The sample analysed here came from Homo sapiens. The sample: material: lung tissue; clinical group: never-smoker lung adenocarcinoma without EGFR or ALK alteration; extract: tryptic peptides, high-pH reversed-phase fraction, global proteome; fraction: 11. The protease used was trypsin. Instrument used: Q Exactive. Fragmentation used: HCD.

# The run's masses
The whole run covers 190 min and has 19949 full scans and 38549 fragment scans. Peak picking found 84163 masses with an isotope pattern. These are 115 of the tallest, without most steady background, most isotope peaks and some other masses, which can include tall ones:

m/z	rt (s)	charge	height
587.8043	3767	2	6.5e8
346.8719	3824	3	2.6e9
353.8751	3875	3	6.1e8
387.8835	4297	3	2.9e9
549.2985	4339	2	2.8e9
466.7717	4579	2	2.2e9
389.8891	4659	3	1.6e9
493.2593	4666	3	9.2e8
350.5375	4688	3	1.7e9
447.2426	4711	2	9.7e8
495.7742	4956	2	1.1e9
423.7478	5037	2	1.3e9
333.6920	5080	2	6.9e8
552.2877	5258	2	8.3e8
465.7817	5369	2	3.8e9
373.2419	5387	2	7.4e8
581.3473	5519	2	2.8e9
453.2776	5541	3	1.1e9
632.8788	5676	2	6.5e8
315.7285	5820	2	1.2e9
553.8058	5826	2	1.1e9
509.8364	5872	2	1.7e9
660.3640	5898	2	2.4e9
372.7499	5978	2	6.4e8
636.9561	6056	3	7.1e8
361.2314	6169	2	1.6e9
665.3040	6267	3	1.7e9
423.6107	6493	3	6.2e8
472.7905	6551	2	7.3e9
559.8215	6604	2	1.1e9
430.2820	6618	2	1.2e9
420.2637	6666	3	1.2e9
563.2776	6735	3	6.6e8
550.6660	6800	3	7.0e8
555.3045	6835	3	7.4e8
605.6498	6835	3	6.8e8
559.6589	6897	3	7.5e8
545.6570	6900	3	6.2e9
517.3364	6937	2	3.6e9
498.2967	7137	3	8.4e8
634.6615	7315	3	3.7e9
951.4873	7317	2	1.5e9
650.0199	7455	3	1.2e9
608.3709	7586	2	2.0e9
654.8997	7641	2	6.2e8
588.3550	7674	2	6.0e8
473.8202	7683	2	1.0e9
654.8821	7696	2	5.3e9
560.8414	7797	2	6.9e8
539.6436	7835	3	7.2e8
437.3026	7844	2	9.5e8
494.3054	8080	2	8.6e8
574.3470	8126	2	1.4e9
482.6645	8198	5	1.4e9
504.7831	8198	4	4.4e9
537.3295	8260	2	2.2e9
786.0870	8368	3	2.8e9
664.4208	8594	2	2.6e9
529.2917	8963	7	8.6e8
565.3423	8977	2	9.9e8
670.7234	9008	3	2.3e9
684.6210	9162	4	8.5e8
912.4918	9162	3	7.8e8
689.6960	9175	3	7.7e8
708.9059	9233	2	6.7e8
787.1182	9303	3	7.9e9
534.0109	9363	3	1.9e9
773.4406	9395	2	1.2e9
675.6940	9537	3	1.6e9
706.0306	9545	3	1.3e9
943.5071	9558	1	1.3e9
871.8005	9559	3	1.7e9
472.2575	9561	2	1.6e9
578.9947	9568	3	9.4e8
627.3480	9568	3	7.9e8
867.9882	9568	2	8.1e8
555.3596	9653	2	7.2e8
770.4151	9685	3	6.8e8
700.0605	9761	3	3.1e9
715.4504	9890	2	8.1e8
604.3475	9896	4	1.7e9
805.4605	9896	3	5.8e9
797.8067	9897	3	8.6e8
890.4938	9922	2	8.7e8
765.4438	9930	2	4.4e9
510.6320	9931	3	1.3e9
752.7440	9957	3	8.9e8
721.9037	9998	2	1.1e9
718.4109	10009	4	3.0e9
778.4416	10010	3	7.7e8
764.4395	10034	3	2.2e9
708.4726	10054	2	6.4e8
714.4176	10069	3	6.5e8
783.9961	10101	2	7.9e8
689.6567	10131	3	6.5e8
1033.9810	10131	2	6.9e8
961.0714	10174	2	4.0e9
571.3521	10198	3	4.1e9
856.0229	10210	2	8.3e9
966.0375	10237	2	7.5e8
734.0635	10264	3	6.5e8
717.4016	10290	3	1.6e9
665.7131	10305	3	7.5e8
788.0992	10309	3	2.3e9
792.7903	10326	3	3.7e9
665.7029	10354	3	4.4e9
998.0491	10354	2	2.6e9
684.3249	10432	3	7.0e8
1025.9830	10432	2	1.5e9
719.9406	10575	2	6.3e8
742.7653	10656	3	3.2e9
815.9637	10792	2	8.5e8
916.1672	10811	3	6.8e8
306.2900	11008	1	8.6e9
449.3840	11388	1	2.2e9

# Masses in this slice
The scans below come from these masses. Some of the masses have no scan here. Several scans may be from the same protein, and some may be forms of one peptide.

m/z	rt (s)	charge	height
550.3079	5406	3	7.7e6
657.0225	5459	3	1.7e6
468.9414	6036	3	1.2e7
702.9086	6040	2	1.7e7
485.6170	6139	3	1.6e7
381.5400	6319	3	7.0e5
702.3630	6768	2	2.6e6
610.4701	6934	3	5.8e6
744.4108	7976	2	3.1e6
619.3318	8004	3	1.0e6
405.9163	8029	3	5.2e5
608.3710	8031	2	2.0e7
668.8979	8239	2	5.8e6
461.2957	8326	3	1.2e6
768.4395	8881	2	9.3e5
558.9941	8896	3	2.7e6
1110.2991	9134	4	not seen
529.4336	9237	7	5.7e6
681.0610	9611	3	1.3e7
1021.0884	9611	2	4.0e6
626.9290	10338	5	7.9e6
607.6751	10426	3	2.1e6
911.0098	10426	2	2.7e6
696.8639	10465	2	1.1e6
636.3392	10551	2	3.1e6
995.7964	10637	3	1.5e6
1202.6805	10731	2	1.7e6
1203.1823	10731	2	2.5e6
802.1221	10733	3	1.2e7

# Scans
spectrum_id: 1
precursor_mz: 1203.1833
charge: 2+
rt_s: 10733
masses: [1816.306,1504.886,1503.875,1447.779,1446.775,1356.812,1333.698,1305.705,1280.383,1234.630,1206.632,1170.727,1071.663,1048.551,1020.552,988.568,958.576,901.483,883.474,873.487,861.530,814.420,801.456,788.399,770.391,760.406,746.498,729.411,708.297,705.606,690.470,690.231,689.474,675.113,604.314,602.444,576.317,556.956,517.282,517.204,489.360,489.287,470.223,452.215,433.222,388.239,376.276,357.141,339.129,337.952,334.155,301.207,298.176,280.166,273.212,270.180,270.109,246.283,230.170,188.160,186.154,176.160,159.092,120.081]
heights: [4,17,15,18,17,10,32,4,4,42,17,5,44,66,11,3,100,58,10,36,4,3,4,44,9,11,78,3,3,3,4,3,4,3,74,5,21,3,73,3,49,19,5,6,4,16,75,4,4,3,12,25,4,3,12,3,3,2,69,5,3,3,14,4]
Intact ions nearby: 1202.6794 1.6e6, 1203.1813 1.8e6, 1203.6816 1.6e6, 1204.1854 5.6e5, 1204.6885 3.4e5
Fragment matches: 120.081 is immonium F, 159.092 is immonium W, 230.170 is intact tag, 270.109 is PDG internal, 273.212 is a1, 280.166 is PSI-18 internal, 298.176 is PSI internal, 301.207 is b1, 334.155 is FW internal, 357.141 is PDGS internal, 376.276 is y1, 388.239 is b2, 433.222 is FWV internal, 470.223 is PDGSI internal, 489.287 is a3, 489.360 is y2, 517.282 is b3, 576.317 is a4, 602.444 is y3, 604.314 is b4, 689.474 is y4, 746.498 is y5, 760.406 is a6, 770.391 is b6-18, 788.399 is b6, 861.530 is y6, 873.487 is a7, 883.474 is b7-18, 901.483 is b7, 958.576 is y7, 1020.552 is a8, 1048.551 is b8, 1071.663 is y8, 1170.727 is y9, 1206.632 is a9, 1234.630 is b9, 1305.705 is a10, 1333.698 is b10, 1356.812 is y10, 1446.775 is b11, 1447.779 is b11 13C, 1503.875 is y11, 1504.886 is y11 13C
Candidate: [+229.1629]-ASESPSIFWVLPDGSILK[+229.1629] via the M+1 peak
Confidence in the match: high
Lower-ranked matches: none close
Protein: Matrix-remodeling-associated protein 5 (MXRA5, Q9NR99)

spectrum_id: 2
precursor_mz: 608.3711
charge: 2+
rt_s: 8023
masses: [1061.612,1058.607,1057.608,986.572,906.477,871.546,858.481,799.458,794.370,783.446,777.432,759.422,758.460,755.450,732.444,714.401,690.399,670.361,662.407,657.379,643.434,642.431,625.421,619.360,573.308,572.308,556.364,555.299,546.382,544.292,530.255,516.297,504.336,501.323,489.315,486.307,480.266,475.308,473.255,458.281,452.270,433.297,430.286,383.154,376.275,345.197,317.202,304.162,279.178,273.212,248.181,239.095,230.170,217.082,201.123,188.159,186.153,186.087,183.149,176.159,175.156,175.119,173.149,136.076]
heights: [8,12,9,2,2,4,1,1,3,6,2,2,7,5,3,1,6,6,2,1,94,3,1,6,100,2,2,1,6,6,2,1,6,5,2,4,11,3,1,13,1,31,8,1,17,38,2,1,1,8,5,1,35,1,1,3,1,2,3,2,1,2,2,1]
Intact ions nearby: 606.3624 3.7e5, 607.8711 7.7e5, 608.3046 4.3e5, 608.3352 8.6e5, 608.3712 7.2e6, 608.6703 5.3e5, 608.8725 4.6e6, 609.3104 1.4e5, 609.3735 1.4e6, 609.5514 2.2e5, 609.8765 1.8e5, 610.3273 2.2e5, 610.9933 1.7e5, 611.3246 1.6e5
Fragment matches: 230.170 is intact tag, 317.202 is a1, 345.197 is b1, 376.275 is y1, 430.286 is a2, 433.297 is y2, 458.281 is b2, 546.382 is y3, 555.299 is b3-18, 573.308 is b3, 625.421 is y4-18, 643.434 is y4, 670.361 is b4, 755.450 is a5, 758.460 is y5, 783.446 is b5, 871.546 is y6
Candidate: [+229.1629]-DLDPIGK[+229.1629]
Confidence in the match: high
Lower-ranked matches: none close
Protein: Programmed cell death 6-interacting protein (PDCD6IP, Q8WUM4)
Further peaks fit a co-eluting peptide: [+229.1629]-GEGAIGSLDYTPEER (3+), giving 175.119 is y1, 304.162 is y2, 473.255 is b3, 530.255 is y4, 544.292 is b4, 657.379 is b5, 714.401 is b6, 794.370 is y6

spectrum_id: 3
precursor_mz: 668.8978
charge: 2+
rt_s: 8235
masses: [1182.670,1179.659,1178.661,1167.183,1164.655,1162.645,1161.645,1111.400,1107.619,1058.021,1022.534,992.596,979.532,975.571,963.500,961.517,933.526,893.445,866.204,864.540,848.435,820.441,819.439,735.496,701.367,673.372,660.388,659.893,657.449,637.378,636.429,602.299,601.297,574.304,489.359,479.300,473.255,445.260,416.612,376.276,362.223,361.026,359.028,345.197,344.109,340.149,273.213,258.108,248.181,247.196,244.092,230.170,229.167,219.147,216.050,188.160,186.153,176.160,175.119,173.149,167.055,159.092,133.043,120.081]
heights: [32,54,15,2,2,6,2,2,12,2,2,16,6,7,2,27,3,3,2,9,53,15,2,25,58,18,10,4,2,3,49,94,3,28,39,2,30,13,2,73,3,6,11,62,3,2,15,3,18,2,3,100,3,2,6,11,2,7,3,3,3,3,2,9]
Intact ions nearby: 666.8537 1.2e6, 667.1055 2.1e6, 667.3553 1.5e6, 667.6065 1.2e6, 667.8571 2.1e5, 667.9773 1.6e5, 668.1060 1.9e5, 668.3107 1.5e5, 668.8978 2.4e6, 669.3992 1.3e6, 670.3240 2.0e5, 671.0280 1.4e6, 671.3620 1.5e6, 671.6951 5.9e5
Fragment matches: 120.081 is immonium F, 230.170 is intact tag, 258.108 is QE internal, 345.197 is b1, 376.276 is y1, 445.260 is a2, 473.255 is b2, 489.359 is y2, 574.304 is a3, 602.299 is b3, 636.429 is y3, 659.893 is prec-18^2+, 660.388 is prec-17^2+, 673.372 is a4, 701.367 is b4, 735.496 is y4, 820.441 is a5, 848.435 is b5, 864.540 is y5, 933.526 is a6, 961.517 is b6, 975.571 is y6-17, 992.596 is y6
Candidate: [+229.1629]-DQEVFLK[+229.1629]
Confidence in the match: high
Lower-ranked matches: none close
Protein: Matrix-remodeling-associated protein 5 (MXRA5, Q9NR99)

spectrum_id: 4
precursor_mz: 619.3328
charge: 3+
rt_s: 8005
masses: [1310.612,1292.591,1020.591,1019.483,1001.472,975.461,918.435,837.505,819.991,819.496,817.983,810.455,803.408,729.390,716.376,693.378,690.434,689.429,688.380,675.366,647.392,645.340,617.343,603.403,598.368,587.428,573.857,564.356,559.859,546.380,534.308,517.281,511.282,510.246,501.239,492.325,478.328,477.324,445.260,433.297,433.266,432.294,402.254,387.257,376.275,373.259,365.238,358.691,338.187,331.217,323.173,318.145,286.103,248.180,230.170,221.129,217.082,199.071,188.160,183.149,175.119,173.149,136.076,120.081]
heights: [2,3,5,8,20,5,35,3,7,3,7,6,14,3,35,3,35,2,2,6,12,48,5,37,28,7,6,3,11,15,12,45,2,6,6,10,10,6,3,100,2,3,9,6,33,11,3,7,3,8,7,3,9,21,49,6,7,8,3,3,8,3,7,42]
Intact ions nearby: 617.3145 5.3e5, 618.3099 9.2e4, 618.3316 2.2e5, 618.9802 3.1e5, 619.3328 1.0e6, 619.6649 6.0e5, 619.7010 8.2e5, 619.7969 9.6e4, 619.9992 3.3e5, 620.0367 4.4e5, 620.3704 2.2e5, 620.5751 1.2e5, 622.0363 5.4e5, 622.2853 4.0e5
Fragment matches: 120.081 is immonium F, 199.071 is DT-18 internal, 217.082 is DT internal, 230.170 is intact tag, 331.217 is b1, 376.275 is y1, 402.254 is b2, 433.297 is y2, 517.281 is b3, 546.380 is y3, 603.403 is y4, 617.343 is a4, 645.340 is b4, 688.380 is a5, 690.434 is y5, 716.376 is b5, 803.408 is b6, 819.496 is y6-18, 837.505 is y6, 918.435 is b7, 1001.472 is b8-18, 1019.483 is b8, 1292.591 is b11-18, 1310.612 is b11
Candidate: [+229.1629]-TAN[+0.9840]QASDTFSGIGK[+229.1629]
Confidence in the match: high
Lower-ranked matches: none close
Protein: Adipogenesis regulatory factor (ADIRF, Q15847)

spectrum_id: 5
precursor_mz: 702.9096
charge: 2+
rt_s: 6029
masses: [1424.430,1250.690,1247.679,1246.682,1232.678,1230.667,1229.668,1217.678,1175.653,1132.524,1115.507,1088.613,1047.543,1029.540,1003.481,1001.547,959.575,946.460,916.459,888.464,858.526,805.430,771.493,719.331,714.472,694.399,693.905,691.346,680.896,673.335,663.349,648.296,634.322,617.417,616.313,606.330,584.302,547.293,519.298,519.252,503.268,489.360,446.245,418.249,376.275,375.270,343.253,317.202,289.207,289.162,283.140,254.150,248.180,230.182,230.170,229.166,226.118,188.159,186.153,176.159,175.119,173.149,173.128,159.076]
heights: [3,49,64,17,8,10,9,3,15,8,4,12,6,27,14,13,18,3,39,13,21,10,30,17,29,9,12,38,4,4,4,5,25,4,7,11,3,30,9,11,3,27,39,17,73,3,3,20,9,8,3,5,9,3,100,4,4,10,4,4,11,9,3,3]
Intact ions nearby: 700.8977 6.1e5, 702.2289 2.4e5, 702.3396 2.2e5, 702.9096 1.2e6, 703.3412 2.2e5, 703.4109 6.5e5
Fragment matches: 226.118 is PQ internal, 230.170 is intact tag, 283.140 is GPQ internal, 289.207 is a1, 317.202 is b1, 376.275 is y1, 418.249 is a2, 446.245 is b2, 489.360 is y2, 519.298 is a3, 547.293 is b3, 606.330 is a4, 616.313 is b4-18, 617.417 is y3, 634.322 is b4, 663.349 is a5, 673.335 is b5-18, 691.346 is b5, 693.905 is prec-18^2+, 694.399 is prec-17^2+, 714.472 is y4, 771.493 is y5, 858.526 is y6, 888.464 is a7, 916.459 is b7, 959.575 is y7, 1001.547 is a8, 1029.540 is b8, 1088.613 is y8
Candidate: [+229.1629]-SETSGPQIK[+229.1629]
Confidence in the match: high
Lower-ranked matches: none close
Protein: Nuclear migration protein nudC (NUDC, Q9Y266)

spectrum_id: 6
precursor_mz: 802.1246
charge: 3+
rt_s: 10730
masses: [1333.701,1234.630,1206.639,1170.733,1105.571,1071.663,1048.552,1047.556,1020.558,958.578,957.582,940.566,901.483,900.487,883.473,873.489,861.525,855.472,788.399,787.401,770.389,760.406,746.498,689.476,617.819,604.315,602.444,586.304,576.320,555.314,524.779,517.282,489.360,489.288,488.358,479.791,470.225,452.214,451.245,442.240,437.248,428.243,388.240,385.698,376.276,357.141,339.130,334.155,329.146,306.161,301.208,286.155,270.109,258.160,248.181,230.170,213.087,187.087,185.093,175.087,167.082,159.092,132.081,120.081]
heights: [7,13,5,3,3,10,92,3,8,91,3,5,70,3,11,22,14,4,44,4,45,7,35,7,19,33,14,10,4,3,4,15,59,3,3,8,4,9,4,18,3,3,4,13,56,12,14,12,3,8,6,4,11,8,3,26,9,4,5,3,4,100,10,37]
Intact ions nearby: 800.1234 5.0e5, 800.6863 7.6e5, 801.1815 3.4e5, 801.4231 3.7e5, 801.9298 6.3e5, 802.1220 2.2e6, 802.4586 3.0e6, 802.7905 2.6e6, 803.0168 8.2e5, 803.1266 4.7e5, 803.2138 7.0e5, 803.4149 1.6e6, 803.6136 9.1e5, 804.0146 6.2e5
Fragment matches: 120.081 is immonium F, 159.092 is immonium W, 167.082 is SP-18 internal, 185.093 is SP internal, 213.087 is PD internal, 230.170 is intact tag, 258.160 is WV-28 internal, 270.109 is PDG internal, 286.155 is WV internal, 301.208 is b1, 306.161 is FW-28 internal, 334.155 is FW internal, 357.141 is PDGS internal, 376.276 is y1, 388.240 is b2, 470.225 is PDGSI internal, 479.791 is y7^2+, 489.288 is a3, 489.360 is y2, 517.282 is b3, 576.320 is a4, 586.304 is b4-18, 602.444 is y3, 604.315 is b4, 689.476 is y4, 746.498 is y5, 760.406 is a6, 770.389 is b6-18, 788.399 is b6, 861.525 is y6, 873.489 is a7, 883.473 is b7-18, 901.483 is b7, 940.566 is y7-18, 958.578 is y7, 1020.558 is a8, 1048.552 is b8, 1071.663 is y8, 1170.733 is y9, 1206.639 is a9, 1234.630 is b9, 1333.701 is b10
Candidate: [+229.1629]-ASESPSIFWVLPDGSILK[+229.1629]
Confidence in the match: high
Lower-ranked matches: none close
Protein: Matrix-remodeling-associated protein 5 (MXRA5, Q9NR99)

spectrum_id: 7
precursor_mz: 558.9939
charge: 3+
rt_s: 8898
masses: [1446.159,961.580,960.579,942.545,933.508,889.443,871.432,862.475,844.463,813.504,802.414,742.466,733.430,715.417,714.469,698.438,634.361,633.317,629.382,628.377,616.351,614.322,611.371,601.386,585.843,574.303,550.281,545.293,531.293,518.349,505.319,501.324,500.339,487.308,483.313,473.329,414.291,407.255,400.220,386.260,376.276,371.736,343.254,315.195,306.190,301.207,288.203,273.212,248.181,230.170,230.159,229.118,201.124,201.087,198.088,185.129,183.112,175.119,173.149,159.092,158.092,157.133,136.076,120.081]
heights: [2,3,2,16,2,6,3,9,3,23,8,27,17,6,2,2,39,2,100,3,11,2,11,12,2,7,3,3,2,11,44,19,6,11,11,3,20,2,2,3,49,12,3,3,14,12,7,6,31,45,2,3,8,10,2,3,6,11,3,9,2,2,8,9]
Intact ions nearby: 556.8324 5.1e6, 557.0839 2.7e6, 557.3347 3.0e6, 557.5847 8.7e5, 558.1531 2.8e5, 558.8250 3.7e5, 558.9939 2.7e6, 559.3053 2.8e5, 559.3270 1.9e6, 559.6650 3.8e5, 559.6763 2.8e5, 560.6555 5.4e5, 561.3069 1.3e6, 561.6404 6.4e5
Fragment matches: 157.133 is LA-28 internal, 183.112 is LS-18 internal, 185.129 is LA internal, 201.087 is AE internal, 201.124 is LS internal, 229.118 is EV internal, 230.170 is intact tag, 273.212 is a1, 301.207 is b1, 376.276 is y1, 400.220 is SQLA internal, 414.291 is b2, 473.329 is a3, 483.313 is b3-18, 487.308 is y2-18, 501.324 is b3, 505.319 is y2, 601.386 is a4, 611.371 is b4-18, 616.351 is y3-18, 629.382 is b4, 634.361 is y3, 714.469 is a5, 715.417 is y4-18, 733.430 is y4, 742.466 is b5, 813.504 is b6, 844.463 is y5-18, 862.475 is y5, 933.508 is y6, 942.545 is b7
Candidate: [+229.1629]-ALSQLAEVEEK[+229.1629]
Confidence in the match: high
Lower-ranked matches: none close
Protein: Sorting nexin-2 (SNX2, O60749) (or a close relative)

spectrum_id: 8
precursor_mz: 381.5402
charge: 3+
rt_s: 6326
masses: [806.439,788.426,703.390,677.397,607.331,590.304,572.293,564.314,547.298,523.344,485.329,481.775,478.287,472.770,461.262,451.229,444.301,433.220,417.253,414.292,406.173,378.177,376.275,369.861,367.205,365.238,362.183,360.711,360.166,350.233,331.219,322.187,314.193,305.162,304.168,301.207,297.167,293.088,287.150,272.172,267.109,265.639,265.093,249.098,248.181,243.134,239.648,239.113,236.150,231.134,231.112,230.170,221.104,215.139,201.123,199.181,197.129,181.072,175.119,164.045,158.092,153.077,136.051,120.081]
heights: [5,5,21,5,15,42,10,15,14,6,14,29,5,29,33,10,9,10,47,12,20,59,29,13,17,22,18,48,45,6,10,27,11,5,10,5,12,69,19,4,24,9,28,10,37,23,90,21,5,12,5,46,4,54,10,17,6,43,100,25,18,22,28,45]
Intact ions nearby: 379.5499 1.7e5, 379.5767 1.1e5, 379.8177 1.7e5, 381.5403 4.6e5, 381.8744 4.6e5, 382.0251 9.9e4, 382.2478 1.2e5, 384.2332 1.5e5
Fragment matches: 120.081 is immonium F, 158.092 is y1-17, 175.119 is y1, 230.170 is intact tag, 331.219 is b1, 478.287 is b2, 607.331 is b3
Candidate: [+229.1629]-TFEDFVR
Confidence in the match: low
Lower-ranked matches: [+229.1629]-AVYEEFR (very low)
More than one sequence is compatible with the scan.
Protein: Acetyl-CoA carboxylase 1 (ACACA, Q13085), if the peptide is right

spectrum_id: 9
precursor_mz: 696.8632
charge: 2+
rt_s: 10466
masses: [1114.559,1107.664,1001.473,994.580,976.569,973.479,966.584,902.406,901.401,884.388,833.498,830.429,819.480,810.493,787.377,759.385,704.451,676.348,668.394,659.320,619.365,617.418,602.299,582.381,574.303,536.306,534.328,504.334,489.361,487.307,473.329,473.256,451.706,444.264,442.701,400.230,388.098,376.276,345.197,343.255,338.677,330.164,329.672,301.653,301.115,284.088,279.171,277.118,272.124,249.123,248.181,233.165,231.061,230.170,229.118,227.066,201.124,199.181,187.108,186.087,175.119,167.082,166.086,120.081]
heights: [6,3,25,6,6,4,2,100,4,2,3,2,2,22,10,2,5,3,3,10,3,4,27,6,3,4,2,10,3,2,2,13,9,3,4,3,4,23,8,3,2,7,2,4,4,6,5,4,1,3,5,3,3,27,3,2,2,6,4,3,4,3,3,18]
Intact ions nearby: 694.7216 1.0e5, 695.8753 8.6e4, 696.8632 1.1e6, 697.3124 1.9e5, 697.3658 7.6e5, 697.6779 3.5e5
Fragment matches: 120.081 is immonium F, 166.086 is y1, 186.087 is GQ internal, 230.170 is intact tag, 279.171 is y2, 301.115 is GQD internal, 345.197 is b1, 473.256 is b2, 574.303 is a3, 602.299 is b3, 659.320 is b4, 759.385 is a5, 787.377 is b5, 884.388 is b6-18, 902.406 is b6, 973.479 is a7, 1001.473 is b7, 1114.559 is b8
Candidate: [+229.1629]-DQEGQDVLLF
Confidence in the match: high
Lower-ranked matches: none close
Protein: ATP synthase F(1) complex subunit beta, mitochondrial (ATP5F1B, P06576)

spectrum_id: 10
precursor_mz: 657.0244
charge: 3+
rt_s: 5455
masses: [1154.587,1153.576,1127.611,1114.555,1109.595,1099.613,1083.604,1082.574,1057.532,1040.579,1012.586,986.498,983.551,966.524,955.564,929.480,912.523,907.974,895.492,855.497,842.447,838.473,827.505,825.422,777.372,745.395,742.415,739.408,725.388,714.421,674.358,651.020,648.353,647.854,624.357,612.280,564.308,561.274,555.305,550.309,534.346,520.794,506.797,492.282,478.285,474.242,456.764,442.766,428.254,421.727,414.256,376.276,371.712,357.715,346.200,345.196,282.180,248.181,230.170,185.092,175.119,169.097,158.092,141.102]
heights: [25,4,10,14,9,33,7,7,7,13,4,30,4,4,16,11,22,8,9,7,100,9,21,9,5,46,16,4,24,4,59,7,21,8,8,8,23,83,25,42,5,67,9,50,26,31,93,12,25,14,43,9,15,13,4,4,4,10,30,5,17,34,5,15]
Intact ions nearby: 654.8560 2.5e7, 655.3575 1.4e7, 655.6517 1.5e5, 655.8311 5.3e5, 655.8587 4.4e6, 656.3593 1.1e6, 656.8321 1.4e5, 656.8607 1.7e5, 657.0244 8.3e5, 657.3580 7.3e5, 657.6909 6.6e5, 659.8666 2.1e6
Fragment matches: 141.102 is PA-28 internal, 158.092 is y1-17, 169.097 is PA internal, 175.119 is y1, 185.092 is SP internal, 230.170 is intact tag, 282.180 is PAL internal, 371.712 is b7^2+, 421.727 is y9^2+, 428.254 is b8^2+, 456.764 is b9^2+, 474.242 is y5, 492.282 is b10^2+, 520.794 is b11^2+, 555.305 is b12-18^2+, 561.274 is y6, 564.308 is b12^2+, 648.353 is b14^2+, 651.020 is prec-18^3+, 674.358 is y7, 714.421 is a7, 725.388 is b7-17, 739.408 is b16-18^2+, 742.415 is b7, 745.395 is y8, 825.422 is y9-17, 827.505 is a8, 838.473 is b8-17, 842.447 is y9, 855.497 is b8, 895.492 is b9-17, 912.523 is b9, 929.480 is y10, 955.564 is a10, 966.524 is b10-17, 983.551 is b10, 986.498 is y11, 1012.586 is a11, 1040.579 is b11, 1057.532 is y12, 1099.613 is a12, 1109.595 is b12-18, 1114.555 is y13, 1127.611 is b12
Candidate: [+229.1629]-RAGGGGGLGAGSPALSGGQGR
Confidence in the match: high
Lower-ranked matches: none close
Protein: Ras-related protein Rab-12 (RAB12, Q6IQ22)

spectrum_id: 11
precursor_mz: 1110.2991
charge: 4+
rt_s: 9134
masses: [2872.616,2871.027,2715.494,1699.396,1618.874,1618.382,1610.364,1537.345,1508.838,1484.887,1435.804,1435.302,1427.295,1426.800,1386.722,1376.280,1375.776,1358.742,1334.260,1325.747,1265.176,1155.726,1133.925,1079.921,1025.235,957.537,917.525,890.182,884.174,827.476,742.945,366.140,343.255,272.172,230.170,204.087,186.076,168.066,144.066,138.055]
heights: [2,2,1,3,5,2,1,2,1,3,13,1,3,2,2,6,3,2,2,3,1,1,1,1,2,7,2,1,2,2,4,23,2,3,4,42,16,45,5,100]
Fragment matches: 138.055 is HexNAc fragment oxonium, 144.066 is HexNAc fragment oxonium, 168.066 is HexNAc-2H2O oxonium, 186.076 is HexNAc-H2O oxonium, 204.087 is HexNAc oxonium, 230.170 is intact tag, 272.172 is y2, 343.255 is b1, 366.140 is HexHexNAc oxonium, 742.945 is b10^2+, 827.476 is y8, 957.537 is Y1^3+, 1025.235 is Y2^3+, 1155.726 is b7, 1334.260 is Y0^2+, 1435.804 is Y1^2+, 1484.887 is b10, 1508.838 is Y1+Fuc^2+, 1537.345 is Y2^2+, 1610.364 is Y2+Fuc^2+, 1618.382 is Y3^2+, 1618.874 is Y3^2+ 13C, 1699.396 is Y4^2+
Candidate: [+229.1629]-LGLGNNK[+229.1629]ITDIEN[+1768.6395]GSLANIPR via the M+2 peak
Confidence in the match: fairly high
Lower-ranked matches: none close
Protein: Asporin (ASPN, Q9BXN1)

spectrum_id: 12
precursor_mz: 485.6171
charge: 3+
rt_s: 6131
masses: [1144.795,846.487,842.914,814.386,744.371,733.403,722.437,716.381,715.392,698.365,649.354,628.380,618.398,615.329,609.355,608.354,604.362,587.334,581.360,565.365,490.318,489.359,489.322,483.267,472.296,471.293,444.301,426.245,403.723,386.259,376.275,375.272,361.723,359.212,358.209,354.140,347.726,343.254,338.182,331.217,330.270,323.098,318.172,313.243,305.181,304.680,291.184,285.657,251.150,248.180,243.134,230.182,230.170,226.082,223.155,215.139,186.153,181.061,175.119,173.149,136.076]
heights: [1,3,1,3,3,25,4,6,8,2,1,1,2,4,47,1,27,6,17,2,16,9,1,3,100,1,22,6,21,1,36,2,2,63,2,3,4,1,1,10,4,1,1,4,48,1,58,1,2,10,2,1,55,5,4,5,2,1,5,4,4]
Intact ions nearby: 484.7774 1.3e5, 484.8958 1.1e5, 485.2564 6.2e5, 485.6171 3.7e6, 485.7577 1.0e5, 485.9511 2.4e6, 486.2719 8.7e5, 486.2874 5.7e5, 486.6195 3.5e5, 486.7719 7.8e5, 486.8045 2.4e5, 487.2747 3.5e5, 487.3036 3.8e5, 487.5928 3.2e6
Fragment matches: 215.139 is LE-28 internal, 223.155 is IH-28 internal, 230.170 is intact tag, 243.134 is LE internal, 251.150 is IH internal, 305.181 is b3^2+, 331.217 is a1, 359.212 is b1, 361.723 is b4^2+, 376.275 is y1, 426.245 is b5^2+, 444.301 is a2, 472.296 is b2, 483.267 is b6^2+, 490.318 is y2, 581.360 is a3, 587.334 is y3-17, 604.362 is y3, 609.355 is b3, 715.392 is y4-18, 716.381 is y4-17, 722.437 is b4, 733.403 is y4, 846.487 is y5
Candidate: [+229.1629]-EIHLENNK[+229.1629]
Confidence in the match: high
Lower-ranked matches: none close
Protein: Asporin (ASPN, Q9BXN1)

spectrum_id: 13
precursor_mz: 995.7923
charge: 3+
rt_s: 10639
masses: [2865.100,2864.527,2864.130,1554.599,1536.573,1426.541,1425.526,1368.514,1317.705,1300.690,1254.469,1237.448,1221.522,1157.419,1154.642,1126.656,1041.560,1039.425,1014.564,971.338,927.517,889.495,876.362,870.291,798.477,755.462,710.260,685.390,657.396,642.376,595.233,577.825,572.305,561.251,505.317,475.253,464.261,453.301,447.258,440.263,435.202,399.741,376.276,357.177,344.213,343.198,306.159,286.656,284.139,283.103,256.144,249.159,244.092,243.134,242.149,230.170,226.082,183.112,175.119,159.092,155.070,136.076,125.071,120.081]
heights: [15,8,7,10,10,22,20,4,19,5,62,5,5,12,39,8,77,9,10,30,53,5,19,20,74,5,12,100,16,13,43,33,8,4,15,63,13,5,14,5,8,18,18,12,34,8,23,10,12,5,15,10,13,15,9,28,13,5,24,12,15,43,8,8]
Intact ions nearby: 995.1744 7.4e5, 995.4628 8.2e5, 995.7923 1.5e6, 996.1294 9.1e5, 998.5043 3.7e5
Fragment matches: 136.076 is immonium Y, 159.092 is immonium W, 175.119 is y1, 226.082 is EN-18 internal, 230.170 is intact tag, 243.134 is LE internal, 244.092 is EN internal, 256.144 is PW-28 internal, 284.139 is PW internal, 306.159 is y2, 344.213 is b1, 357.177 is LEN internal, 435.202 is y3, 447.258 is a2, 475.253 is b2, 572.305 is b3, 595.233 is y4, 657.396 is a4, 685.390 is b4, 710.260 is y5, 798.477 is b5, 870.291 is y6, 927.517 is b6, 971.338 is y7, 1041.560 is b7, 1126.656 is a8, 1154.642 is b8, 1157.419 is y8, 1237.448 is y9-17, 1254.469 is y9, 1300.690 is b9-17, 1317.705 is b9, 1368.514 is y10, 1425.526 is y11, 1426.541 is y11 13C, 1536.573 is y12-18
Candidate: [+229.1629]-NMPLLENLYLQ[+0.9840]GNPWTC[+57.0215]DC[+57.0215]EMR via the M+1 peak
Confidence in the match: medium
Lower-ranked matches: [+229.1629]-NMPLLENLYLQGN[+0.9840]PWTC[+57.0215]DC[+57.0215]EMR via the M+1 peak (very low); [+229.1629]-NMPLLENLYLQGNPWTC[+57.0215]DC[+57.0215]EMR via the M+2 peak (very low)
Either deamidation, or the instrument picked a heavier isotope.
Protein: Matrix-remodeling-associated protein 5 (MXRA5, Q9NR99)

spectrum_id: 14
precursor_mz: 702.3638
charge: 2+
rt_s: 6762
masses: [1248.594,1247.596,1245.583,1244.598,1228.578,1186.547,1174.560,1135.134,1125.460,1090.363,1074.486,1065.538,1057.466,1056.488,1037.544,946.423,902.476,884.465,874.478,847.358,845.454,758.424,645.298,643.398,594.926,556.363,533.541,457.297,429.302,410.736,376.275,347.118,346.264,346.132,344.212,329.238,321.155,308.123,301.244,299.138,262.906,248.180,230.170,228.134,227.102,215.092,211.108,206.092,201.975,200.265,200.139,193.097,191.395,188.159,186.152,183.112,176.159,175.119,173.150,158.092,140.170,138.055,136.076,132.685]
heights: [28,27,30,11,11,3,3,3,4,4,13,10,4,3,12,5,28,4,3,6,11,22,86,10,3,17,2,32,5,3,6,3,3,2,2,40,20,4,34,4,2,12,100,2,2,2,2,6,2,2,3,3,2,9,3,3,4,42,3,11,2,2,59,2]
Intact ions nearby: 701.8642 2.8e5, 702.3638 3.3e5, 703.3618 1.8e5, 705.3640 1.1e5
Fragment matches: 136.076 is immonium Y, 158.092 is y1-17, 175.119 is y1, 200.139 is QV-28 internal, 228.134 is QV internal, 230.170 is intact tag, 301.244 is a1, 308.123 is SGY internal, 321.155 is y2-17, 329.238 is b1, 347.118 is SDSG internal, 429.302 is a2, 457.297 is b2, 556.363 is b3, 643.398 is b4, 645.298 is y5, 758.424 is b5, 845.454 is b6, 847.358 is y7, 874.478 is a7, 884.465 is b7-18, 902.476 is b7, 946.423 is y8, 1037.544 is a8, 1057.466 is y9-17, 1065.538 is b8, 1074.486 is y9
Candidate: [+229.1629]-VQVSDSGYYR via the M+1 peak
Confidence in the match: high
Lower-ranked matches: none close
Protein: Matrix-remodeling-associated protein 5 (MXRA5, Q9NR99)

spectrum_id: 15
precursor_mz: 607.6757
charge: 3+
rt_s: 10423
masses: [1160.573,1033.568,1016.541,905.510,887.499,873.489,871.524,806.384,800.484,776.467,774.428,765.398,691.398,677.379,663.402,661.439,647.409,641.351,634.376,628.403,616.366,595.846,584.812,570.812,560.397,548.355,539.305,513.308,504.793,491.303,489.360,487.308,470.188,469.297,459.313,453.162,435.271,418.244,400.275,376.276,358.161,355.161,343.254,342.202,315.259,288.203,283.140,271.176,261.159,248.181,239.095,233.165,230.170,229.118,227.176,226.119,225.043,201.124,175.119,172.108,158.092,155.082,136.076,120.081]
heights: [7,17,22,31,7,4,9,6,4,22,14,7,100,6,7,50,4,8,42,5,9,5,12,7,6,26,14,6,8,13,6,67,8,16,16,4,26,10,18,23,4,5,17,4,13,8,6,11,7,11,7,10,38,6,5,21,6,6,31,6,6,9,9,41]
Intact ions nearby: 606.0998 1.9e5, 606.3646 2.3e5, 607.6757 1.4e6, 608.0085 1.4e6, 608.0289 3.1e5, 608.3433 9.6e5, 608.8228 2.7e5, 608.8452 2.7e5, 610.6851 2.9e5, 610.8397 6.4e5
Fragment matches: 120.081 is immonium F, 155.082 is GP internal, 158.092 is y1-17, 175.119 is y1, 201.124 is DL-28 internal, 226.119 is PQ internal, 227.176 is LL internal, 229.118 is DL internal, 230.170 is intact tag, 233.165 is LF-28 internal, 261.159 is LF internal, 271.176 is y2-17, 283.140 is GPQ internal, 288.203 is y2, 315.259 is a1, 342.202 is DLL internal, 343.254 is b1, 355.161 is PQE internal, 358.161 is EDL internal, 400.275 is b2, 418.244 is y3-17, 435.271 is y3, 459.313 is a3, 469.297 is b3-18, 470.188 is PQED internal, 487.308 is b3, 548.355 is y4, 616.366 is b4-18, 634.376 is b4, 661.439 is y5, 663.402 is a5, 691.398 is b5, 776.467 is y6, 887.499 is y7-18, 905.510 is y7, 1016.541 is y8-17, 1033.568 is y8, 1160.573 is b9
Candidate: [+229.1629]-IGSFGPQEDLLFLR
Confidence in the match: high
Lower-ranked matches: none close
Protein: Acetyl-CoA carboxylase 1 (ACACA, Q13085)

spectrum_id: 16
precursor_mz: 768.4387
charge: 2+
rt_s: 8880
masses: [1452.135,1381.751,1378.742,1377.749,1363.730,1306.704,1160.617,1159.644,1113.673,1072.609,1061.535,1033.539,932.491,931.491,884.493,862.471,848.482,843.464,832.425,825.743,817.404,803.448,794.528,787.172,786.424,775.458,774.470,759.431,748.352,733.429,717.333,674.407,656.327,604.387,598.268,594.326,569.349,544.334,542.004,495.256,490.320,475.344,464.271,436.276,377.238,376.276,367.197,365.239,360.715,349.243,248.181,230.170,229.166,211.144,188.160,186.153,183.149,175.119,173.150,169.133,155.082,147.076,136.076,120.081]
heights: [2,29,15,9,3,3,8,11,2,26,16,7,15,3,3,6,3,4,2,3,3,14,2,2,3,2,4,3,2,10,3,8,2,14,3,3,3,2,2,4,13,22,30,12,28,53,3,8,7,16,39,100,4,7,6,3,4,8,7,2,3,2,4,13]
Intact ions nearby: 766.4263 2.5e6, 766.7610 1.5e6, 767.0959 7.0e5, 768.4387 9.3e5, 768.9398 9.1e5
Fragment matches: 120.081 is immonium F, 230.170 is intact tag, 349.243 is a1, 376.276 is y1, 377.238 is b1, 475.344 is y2, 490.320 is b2, 604.387 is y3, 733.429 is y4, 759.431 is prec-18^2+, 775.458 is a5, 803.448 is b5, 931.491 is y6-18, 932.491 is b6, 1033.539 is a7, 1061.535 is b7, 1159.644 is y8
Candidate: [+229.1629]-FLPESEEVK[+229.1629]
Confidence in the match: medium
Lower-ranked matches: [+229.1629]-FLPSEEEVK[+229.1629] (very low)
These differ by one swap of neighbours.
Protein: FH2 domain-containing protein 1 (FHDC1, Q9C0D6), if the peptide is right

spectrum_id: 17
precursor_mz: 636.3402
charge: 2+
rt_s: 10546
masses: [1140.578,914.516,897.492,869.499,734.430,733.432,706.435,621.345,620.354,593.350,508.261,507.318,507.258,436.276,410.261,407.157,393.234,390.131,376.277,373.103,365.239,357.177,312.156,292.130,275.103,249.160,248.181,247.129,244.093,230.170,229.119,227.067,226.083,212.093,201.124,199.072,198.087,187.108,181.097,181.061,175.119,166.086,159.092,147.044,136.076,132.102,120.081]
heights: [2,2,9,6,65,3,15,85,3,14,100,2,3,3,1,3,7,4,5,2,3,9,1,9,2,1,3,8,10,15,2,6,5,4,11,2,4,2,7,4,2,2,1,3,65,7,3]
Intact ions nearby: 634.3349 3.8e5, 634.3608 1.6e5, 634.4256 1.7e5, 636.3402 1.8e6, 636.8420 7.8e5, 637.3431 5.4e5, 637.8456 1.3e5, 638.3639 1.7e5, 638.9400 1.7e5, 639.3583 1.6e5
Fragment matches: 132.102 is y1, 136.076 is immonium Y, 229.119 is y2-18, 230.170 is intact tag, 244.093 is QD internal, 247.129 is y2, 292.130 is YQ internal, 357.177 is y3-18, 365.239 is a1, 393.234 is b1, 407.157 is YQD internal, 508.261 is b2, 593.350 is a3, 621.345 is b3, 706.435 is a4, 734.430 is b4, 869.499 is a5, 897.492 is b5, 1140.578 is b7
Candidate: [+229.1629]-YDLLYQDI
Confidence in the match: high
Lower-ranked matches: none close
Protein: Thioredoxin-like protein 4B (TXNL4B, Q9NX01)

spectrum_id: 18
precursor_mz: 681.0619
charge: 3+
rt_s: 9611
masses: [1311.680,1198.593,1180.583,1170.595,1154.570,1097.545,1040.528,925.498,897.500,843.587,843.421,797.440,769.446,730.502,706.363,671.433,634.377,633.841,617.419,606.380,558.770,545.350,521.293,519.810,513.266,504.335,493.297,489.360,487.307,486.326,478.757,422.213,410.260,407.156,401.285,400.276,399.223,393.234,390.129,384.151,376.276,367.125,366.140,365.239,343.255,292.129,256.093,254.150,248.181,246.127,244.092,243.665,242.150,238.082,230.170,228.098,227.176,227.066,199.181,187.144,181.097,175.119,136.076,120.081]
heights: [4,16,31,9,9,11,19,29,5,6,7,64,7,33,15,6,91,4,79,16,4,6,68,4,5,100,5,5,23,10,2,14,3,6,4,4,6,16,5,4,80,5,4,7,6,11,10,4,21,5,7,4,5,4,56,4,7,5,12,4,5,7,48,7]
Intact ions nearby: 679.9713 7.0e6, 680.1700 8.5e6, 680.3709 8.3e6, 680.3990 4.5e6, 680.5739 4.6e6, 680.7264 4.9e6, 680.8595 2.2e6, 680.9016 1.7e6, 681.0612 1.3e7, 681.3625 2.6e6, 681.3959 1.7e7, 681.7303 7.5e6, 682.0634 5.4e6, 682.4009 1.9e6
Fragment matches: 136.076 is immonium Y, 199.181 is LL-28 internal, 227.176 is LL internal, 230.170 is intact tag, 242.150 is QI internal, 244.092 is QD internal, 292.129 is YQ internal, 365.239 is a1, 376.276 is y1, 393.234 is b1, 407.156 is YQD internal, 486.326 is y2-18, 487.307 is y2-17, 493.297 is a2, 504.335 is y2, 521.293 is b2, 606.380 is a3, 617.419 is y3, 634.377 is b3, 730.502 is y4, 769.446 is a4, 797.440 is b4, 843.587 is y5, 897.500 is a5, 925.498 is b5, 1040.528 is b6, 1097.545 is b7, 1170.595 is a8, 1180.583 is b8-18, 1198.593 is b8, 1311.680 is b9
Candidate: [+229.1629]-YQIYQDGTLLIQK[+229.1629]
Confidence in the match: high
Lower-ranked matches: none close
Protein: Matrix-remodeling-associated protein 5 (MXRA5, Q9NR99)

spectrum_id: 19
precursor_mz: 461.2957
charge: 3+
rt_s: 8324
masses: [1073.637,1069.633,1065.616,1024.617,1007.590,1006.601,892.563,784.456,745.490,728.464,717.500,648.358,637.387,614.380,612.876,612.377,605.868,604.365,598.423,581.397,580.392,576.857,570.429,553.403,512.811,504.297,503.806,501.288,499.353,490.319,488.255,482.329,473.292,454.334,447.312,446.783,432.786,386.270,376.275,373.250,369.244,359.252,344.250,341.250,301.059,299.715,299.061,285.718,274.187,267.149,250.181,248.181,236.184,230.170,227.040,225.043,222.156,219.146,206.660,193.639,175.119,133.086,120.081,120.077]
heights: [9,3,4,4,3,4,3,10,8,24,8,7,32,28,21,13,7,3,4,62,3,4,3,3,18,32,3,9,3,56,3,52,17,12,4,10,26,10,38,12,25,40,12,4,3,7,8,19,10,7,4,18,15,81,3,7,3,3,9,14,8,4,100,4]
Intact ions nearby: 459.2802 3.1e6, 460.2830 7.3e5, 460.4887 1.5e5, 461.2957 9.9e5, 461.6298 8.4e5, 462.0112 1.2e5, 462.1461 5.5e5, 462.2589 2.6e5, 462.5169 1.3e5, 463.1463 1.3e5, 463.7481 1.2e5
Fragment matches: 120.081 is immonium F, 193.639 is b1^2+, 230.170 is intact tag, 250.181 is b2^2+, 299.715 is b3^2+, 359.252 is y1-17, 373.250 is b4^2+, 376.275 is y1, 386.270 is b1, 446.783 is b5^2+, 473.292 is y2-17, 482.329 is b2-17, 490.319 is y2, 499.353 is b2, 503.806 is b6^2+, 570.429 is a3, 581.397 is b3-17, 598.423 is b3, 637.387 is y3, 717.500 is a4, 728.464 is b4-17, 745.490 is b4, 784.456 is y4, 892.563 is b5, 1006.601 is b6
Candidate: [+229.1629]-RLVFFNK[+229.1629]
Confidence in the match: high
Lower-ranked matches: none close
Protein: Zinc finger protein 687 (ZNF687, Q8N1G0)

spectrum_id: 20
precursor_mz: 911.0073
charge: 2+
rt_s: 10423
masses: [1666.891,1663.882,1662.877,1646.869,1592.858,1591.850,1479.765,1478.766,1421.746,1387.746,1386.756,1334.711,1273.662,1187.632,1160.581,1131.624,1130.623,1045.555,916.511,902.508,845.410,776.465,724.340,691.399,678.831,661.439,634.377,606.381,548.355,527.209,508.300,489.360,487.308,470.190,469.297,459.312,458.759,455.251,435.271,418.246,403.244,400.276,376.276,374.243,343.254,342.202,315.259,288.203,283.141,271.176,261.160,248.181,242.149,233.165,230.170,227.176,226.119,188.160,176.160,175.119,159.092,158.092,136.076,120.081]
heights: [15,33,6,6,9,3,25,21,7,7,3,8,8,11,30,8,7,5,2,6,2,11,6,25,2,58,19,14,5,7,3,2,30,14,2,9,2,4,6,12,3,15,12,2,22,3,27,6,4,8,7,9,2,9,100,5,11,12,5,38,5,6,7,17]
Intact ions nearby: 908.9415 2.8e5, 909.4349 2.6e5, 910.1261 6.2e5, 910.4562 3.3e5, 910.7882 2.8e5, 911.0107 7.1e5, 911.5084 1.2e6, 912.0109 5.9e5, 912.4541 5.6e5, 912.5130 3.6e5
The same neutral mass as scan 15, at another charge and at about the same time. Recurring here: that scan's b5, b9, y1, y2, y3, y4, y5 and y6.
Fragment matches: 120.081 is immonium F, 158.092 is y1-17, 175.119 is y1, 226.119 is PQ internal, 227.176 is LL internal, 230.170 is intact tag, 233.165 is LF-28 internal, 261.160 is LF internal, 271.176 is y2-17, 283.141 is GPQ internal, 288.203 is y2, 315.259 is a1, 342.202 is DLL internal, 343.254 is b1, 374.243 is LLF internal, 400.276 is b2, 418.246 is y3-17, 435.271 is y3, 459.312 is a3, 469.297 is b3-18, 470.190 is PQED internal, 487.308 is b3, 548.355 is y4, 606.381 is a4, 634.377 is b4, 661.439 is y5, 691.399 is b5, 776.465 is y6, 916.511 is b7, 1045.555 is b8, 1130.623 is y9, 1131.624 is y9 13C, 1160.581 is b9, 1187.632 is y10, 1273.662 is b10, 1334.711 is y11, 1386.756 is b11, 1421.746 is y12, 1478.766 is y13, 1479.765 is y13 13C
Candidate: [+229.1629]-IGSFGPQEDLLFLR
Confidence in the match: high
Lower-ranked matches: none close
Protein: Acetyl-CoA carboxylase 1 (ACACA, Q13085)

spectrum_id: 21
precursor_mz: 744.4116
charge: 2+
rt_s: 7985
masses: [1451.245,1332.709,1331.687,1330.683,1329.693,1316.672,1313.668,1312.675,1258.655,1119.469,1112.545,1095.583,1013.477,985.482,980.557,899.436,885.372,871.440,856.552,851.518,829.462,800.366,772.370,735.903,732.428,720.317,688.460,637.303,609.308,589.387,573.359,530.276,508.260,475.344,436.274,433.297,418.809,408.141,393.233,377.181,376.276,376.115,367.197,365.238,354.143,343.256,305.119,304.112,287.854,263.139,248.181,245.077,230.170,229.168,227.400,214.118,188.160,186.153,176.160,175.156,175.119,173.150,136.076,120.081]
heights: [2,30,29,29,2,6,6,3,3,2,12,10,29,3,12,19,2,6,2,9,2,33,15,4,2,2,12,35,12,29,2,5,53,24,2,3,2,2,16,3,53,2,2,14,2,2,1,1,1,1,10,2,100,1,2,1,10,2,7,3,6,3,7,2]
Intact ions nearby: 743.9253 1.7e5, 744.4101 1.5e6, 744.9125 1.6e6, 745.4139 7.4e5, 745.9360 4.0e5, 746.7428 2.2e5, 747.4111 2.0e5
Fragment matches: 136.076 is immonium Y, 214.118 is VN internal, 230.170 is intact tag, 245.077 is DE internal, 263.139 is YV internal, 365.238 is a1, 376.276 is y1, 377.181 is YVN internal, 393.233 is b1, 408.141 is DEY internal, 475.344 is y2, 508.260 is b2, 589.387 is y3, 609.308 is a3, 637.303 is b3, 688.460 is y4, 735.903 is prec-17^2+, 772.370 is a4, 800.366 is b4, 851.518 is y5, 871.440 is a5, 899.436 is b5, 980.557 is y6, 985.482 is a6, 1013.477 is b6, 1095.583 is y7, 1112.545 is b7
Candidate: [+229.1629]-YDEYVNVK[+229.1629]
Confidence in the match: high
Lower-ranked matches: none close
Protein: Programmed cell death 6-interacting protein (PDCD6IP, Q8WUM4)

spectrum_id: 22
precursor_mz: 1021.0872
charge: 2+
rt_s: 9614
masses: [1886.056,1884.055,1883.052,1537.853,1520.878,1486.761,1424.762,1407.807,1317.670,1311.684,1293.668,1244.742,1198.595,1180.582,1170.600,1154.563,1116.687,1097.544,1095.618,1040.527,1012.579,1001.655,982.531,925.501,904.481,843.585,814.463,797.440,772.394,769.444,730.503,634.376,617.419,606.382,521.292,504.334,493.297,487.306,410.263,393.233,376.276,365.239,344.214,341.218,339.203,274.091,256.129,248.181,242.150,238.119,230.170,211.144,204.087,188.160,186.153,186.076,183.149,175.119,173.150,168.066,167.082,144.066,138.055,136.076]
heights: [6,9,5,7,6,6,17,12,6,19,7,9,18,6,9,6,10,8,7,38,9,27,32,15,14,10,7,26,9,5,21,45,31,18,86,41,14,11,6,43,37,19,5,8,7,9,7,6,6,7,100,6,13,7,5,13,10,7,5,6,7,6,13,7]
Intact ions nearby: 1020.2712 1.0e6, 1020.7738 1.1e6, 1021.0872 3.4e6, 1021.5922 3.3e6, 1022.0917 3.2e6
Same neutral mass as scan 18, at another charge and at about the same time. Shared peaks include scan 18's b7, b8, b9, y1, y2, y3, y4 and y5.
Fragment matches: 136.076 is immonium Y, 230.170 is intact tag, 242.150 is QI internal, 365.239 is a1, 376.276 is y1, 393.233 is b1, 487.306 is y2-17, 493.297 is a2, 504.334 is y2, 521.292 is b2, 606.382 is a3, 617.419 is y3, 634.376 is b3, 730.503 is y4, 769.444 is a4, 797.440 is b4, 843.585 is y5, 925.501 is b5, 1001.655 is y7, 1012.579 is prec-17^2+, 1040.527 is b6, 1097.544 is b7, 1116.687 is y8, 1170.600 is a8, 1180.582 is b8-18, 1198.595 is b8, 1244.742 is y9, 1293.668 is b9-18, 1311.684 is b9, 1407.807 is y10, 1424.762 is b10, 1520.878 is y11, 1537.853 is b11
Candidate: [+229.1629]-YQIYQDGTLLIQK[+229.1629]
Confidence in the match: high
Lower-ranked matches: none close
Protein: Matrix-remodeling-associated protein 5 (MXRA5, Q9NR99)

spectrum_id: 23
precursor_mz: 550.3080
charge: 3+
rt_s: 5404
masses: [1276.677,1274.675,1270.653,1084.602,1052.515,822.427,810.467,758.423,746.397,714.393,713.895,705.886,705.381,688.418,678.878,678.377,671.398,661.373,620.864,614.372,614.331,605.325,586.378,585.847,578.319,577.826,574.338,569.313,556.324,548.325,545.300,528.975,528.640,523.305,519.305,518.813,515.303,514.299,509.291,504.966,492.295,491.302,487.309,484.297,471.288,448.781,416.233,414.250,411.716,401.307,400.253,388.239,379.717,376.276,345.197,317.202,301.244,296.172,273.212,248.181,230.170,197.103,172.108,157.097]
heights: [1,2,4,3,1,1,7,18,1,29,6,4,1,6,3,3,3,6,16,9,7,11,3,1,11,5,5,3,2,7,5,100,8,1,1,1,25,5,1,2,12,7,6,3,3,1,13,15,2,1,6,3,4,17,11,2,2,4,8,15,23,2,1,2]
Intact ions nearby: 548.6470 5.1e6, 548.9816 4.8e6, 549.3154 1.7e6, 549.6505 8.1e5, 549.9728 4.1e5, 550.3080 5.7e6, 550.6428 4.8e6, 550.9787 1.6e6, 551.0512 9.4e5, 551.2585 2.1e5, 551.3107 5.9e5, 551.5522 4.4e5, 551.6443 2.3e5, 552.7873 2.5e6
Fragment matches: 230.170 is intact tag, 317.202 is a1, 345.197 is b1, 376.276 is y1, 379.717 is y5-64^2+, 388.239 is a2, 411.716 is y5^2+, 414.250 is b6^2+, 416.233 is b2, 487.309 is a3, 491.302 is y2, 515.303 is b3, 528.975 is prec-64^3+, 574.338 is y3-64, 586.378 is a4, 614.372 is b4, 661.373 is y4-64, 671.398 is b5, 758.423 is y5-64, 810.467 is b6-17, 822.427 is y5
Candidate: [+229.1629]-DAVVGRPSM[+15.9949]DK[+229.1629]
Confidence in the match: high
Lower-ranked matches: none close
Protein: Atlastin-3 (ATL3, Q6DD88)

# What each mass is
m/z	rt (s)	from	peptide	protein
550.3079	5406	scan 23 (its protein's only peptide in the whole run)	[+229.1629]-DAVVGRPSM[+15.9949]DK[+229.1629]	ATL3 (rests on one peptide)
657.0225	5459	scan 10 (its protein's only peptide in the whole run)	[+229.1629]-RAGGGGGLGAGSPALSGGQGR	RAB12 (rests on one peptide)
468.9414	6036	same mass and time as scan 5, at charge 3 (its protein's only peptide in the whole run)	[+229.1629]-SETSGPQIK[+229.1629]	NUDC (rests on one peptide)
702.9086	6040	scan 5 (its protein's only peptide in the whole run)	[+229.1629]-SETSGPQIK[+229.1629]	NUDC (rests on one peptide)
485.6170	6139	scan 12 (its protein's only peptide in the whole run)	[+229.1629]-EIHLENNK[+229.1629]	ASPN (rests on one peptide)
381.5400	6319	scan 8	[+229.1629]-TFEDFVR (uncertain)	ACACA, if the peptide is right
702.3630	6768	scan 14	[+229.1629]-VQVSDSGYYR via the M+1 peak	MXRA5
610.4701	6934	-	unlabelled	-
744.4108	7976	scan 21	[+229.1629]-YDEYVNVK[+229.1629]	PDCD6IP
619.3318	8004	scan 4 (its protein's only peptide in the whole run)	[+229.1629]-TAN[+0.9840]QASDTFSGIGK[+229.1629]	ADIRF (rests on one peptide)
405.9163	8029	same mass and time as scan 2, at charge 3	[+229.1629]-DLDPIGK[+229.1629]	PDCD6IP
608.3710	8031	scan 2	[+229.1629]-DLDPIGK[+229.1629]	PDCD6IP
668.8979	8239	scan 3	[+229.1629]-DQEVFLK[+229.1629]	MXRA5
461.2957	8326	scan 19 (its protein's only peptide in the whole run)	[+229.1629]-RLVFFNK[+229.1629]	ZNF687 (rests on one peptide)
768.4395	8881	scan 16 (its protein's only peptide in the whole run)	[+229.1629]-FLPESEEVK[+229.1629] (uncertain)	FHDC1, if the peptide is right (rests on one peptide)
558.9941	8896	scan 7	[+229.1629]-ALSQLAEVEEK[+229.1629]	SNX2 (or a close relative)
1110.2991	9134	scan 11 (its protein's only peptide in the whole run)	[+229.1629]-LGLGNNK[+229.1629]ITDIEN[+1768.6395]GSLANIPR via the M+2 peak	ASPN (rests on one peptide)
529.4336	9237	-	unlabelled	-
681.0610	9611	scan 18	[+229.1629]-YQIYQDGTLLIQK[+229.1629]	MXRA5
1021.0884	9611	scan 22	[+229.1629]-YQIYQDGTLLIQK[+229.1629]	MXRA5
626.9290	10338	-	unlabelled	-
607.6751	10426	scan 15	[+229.1629]-IGSFGPQEDLLFLR	ACACA
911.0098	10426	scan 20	[+229.1629]-IGSFGPQEDLLFLR	ACACA
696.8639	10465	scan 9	[+229.1629]-DQEGQDVLLF	ATP5F1B
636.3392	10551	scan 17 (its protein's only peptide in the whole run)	[+229.1629]-YDLLYQDI	TXNL4B (rests on one peptide)
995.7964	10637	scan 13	[+229.1629]-NMPLLENLYLQ[+0.9840]GNPWTC[+57.0215]DC[+57.0215]EMR via the M+1 peak (uncertain)	MXRA5
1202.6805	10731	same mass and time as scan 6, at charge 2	[+229.1629]-ASESPSIFWVLPDGSILK[+229.1629]	MXRA5
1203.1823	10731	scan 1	[+229.1629]-ASESPSIFWVLPDGSILK[+229.1629] via the M+1 peak	MXRA5
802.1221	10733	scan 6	[+229.1629]-ASESPSIFWVLPDGSILK[+229.1629]	MXRA5

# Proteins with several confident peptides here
- Scans 1, 3, 6, 13, 14, 18 and 22: 5 peptides of Matrix-remodeling-associated protein 5 (MXRA5, Q9NR99). These scans cover residues 205-226, 505-522, 641-650, 719-725 and 2395-2407 of its 2828 residues.
- Scans 2 and 21: 2 peptides of Programmed cell death 6-interacting protein (PDCD6IP, Q8WUM4). These scans cover residues 291-298 and 328-334 of its 868 residues.
- Scans 11 and 12: 2 peptides of Asporin (ASPN, Q9BXN1). These scans cover residues 270-290 and 293-300 of its 380 residues.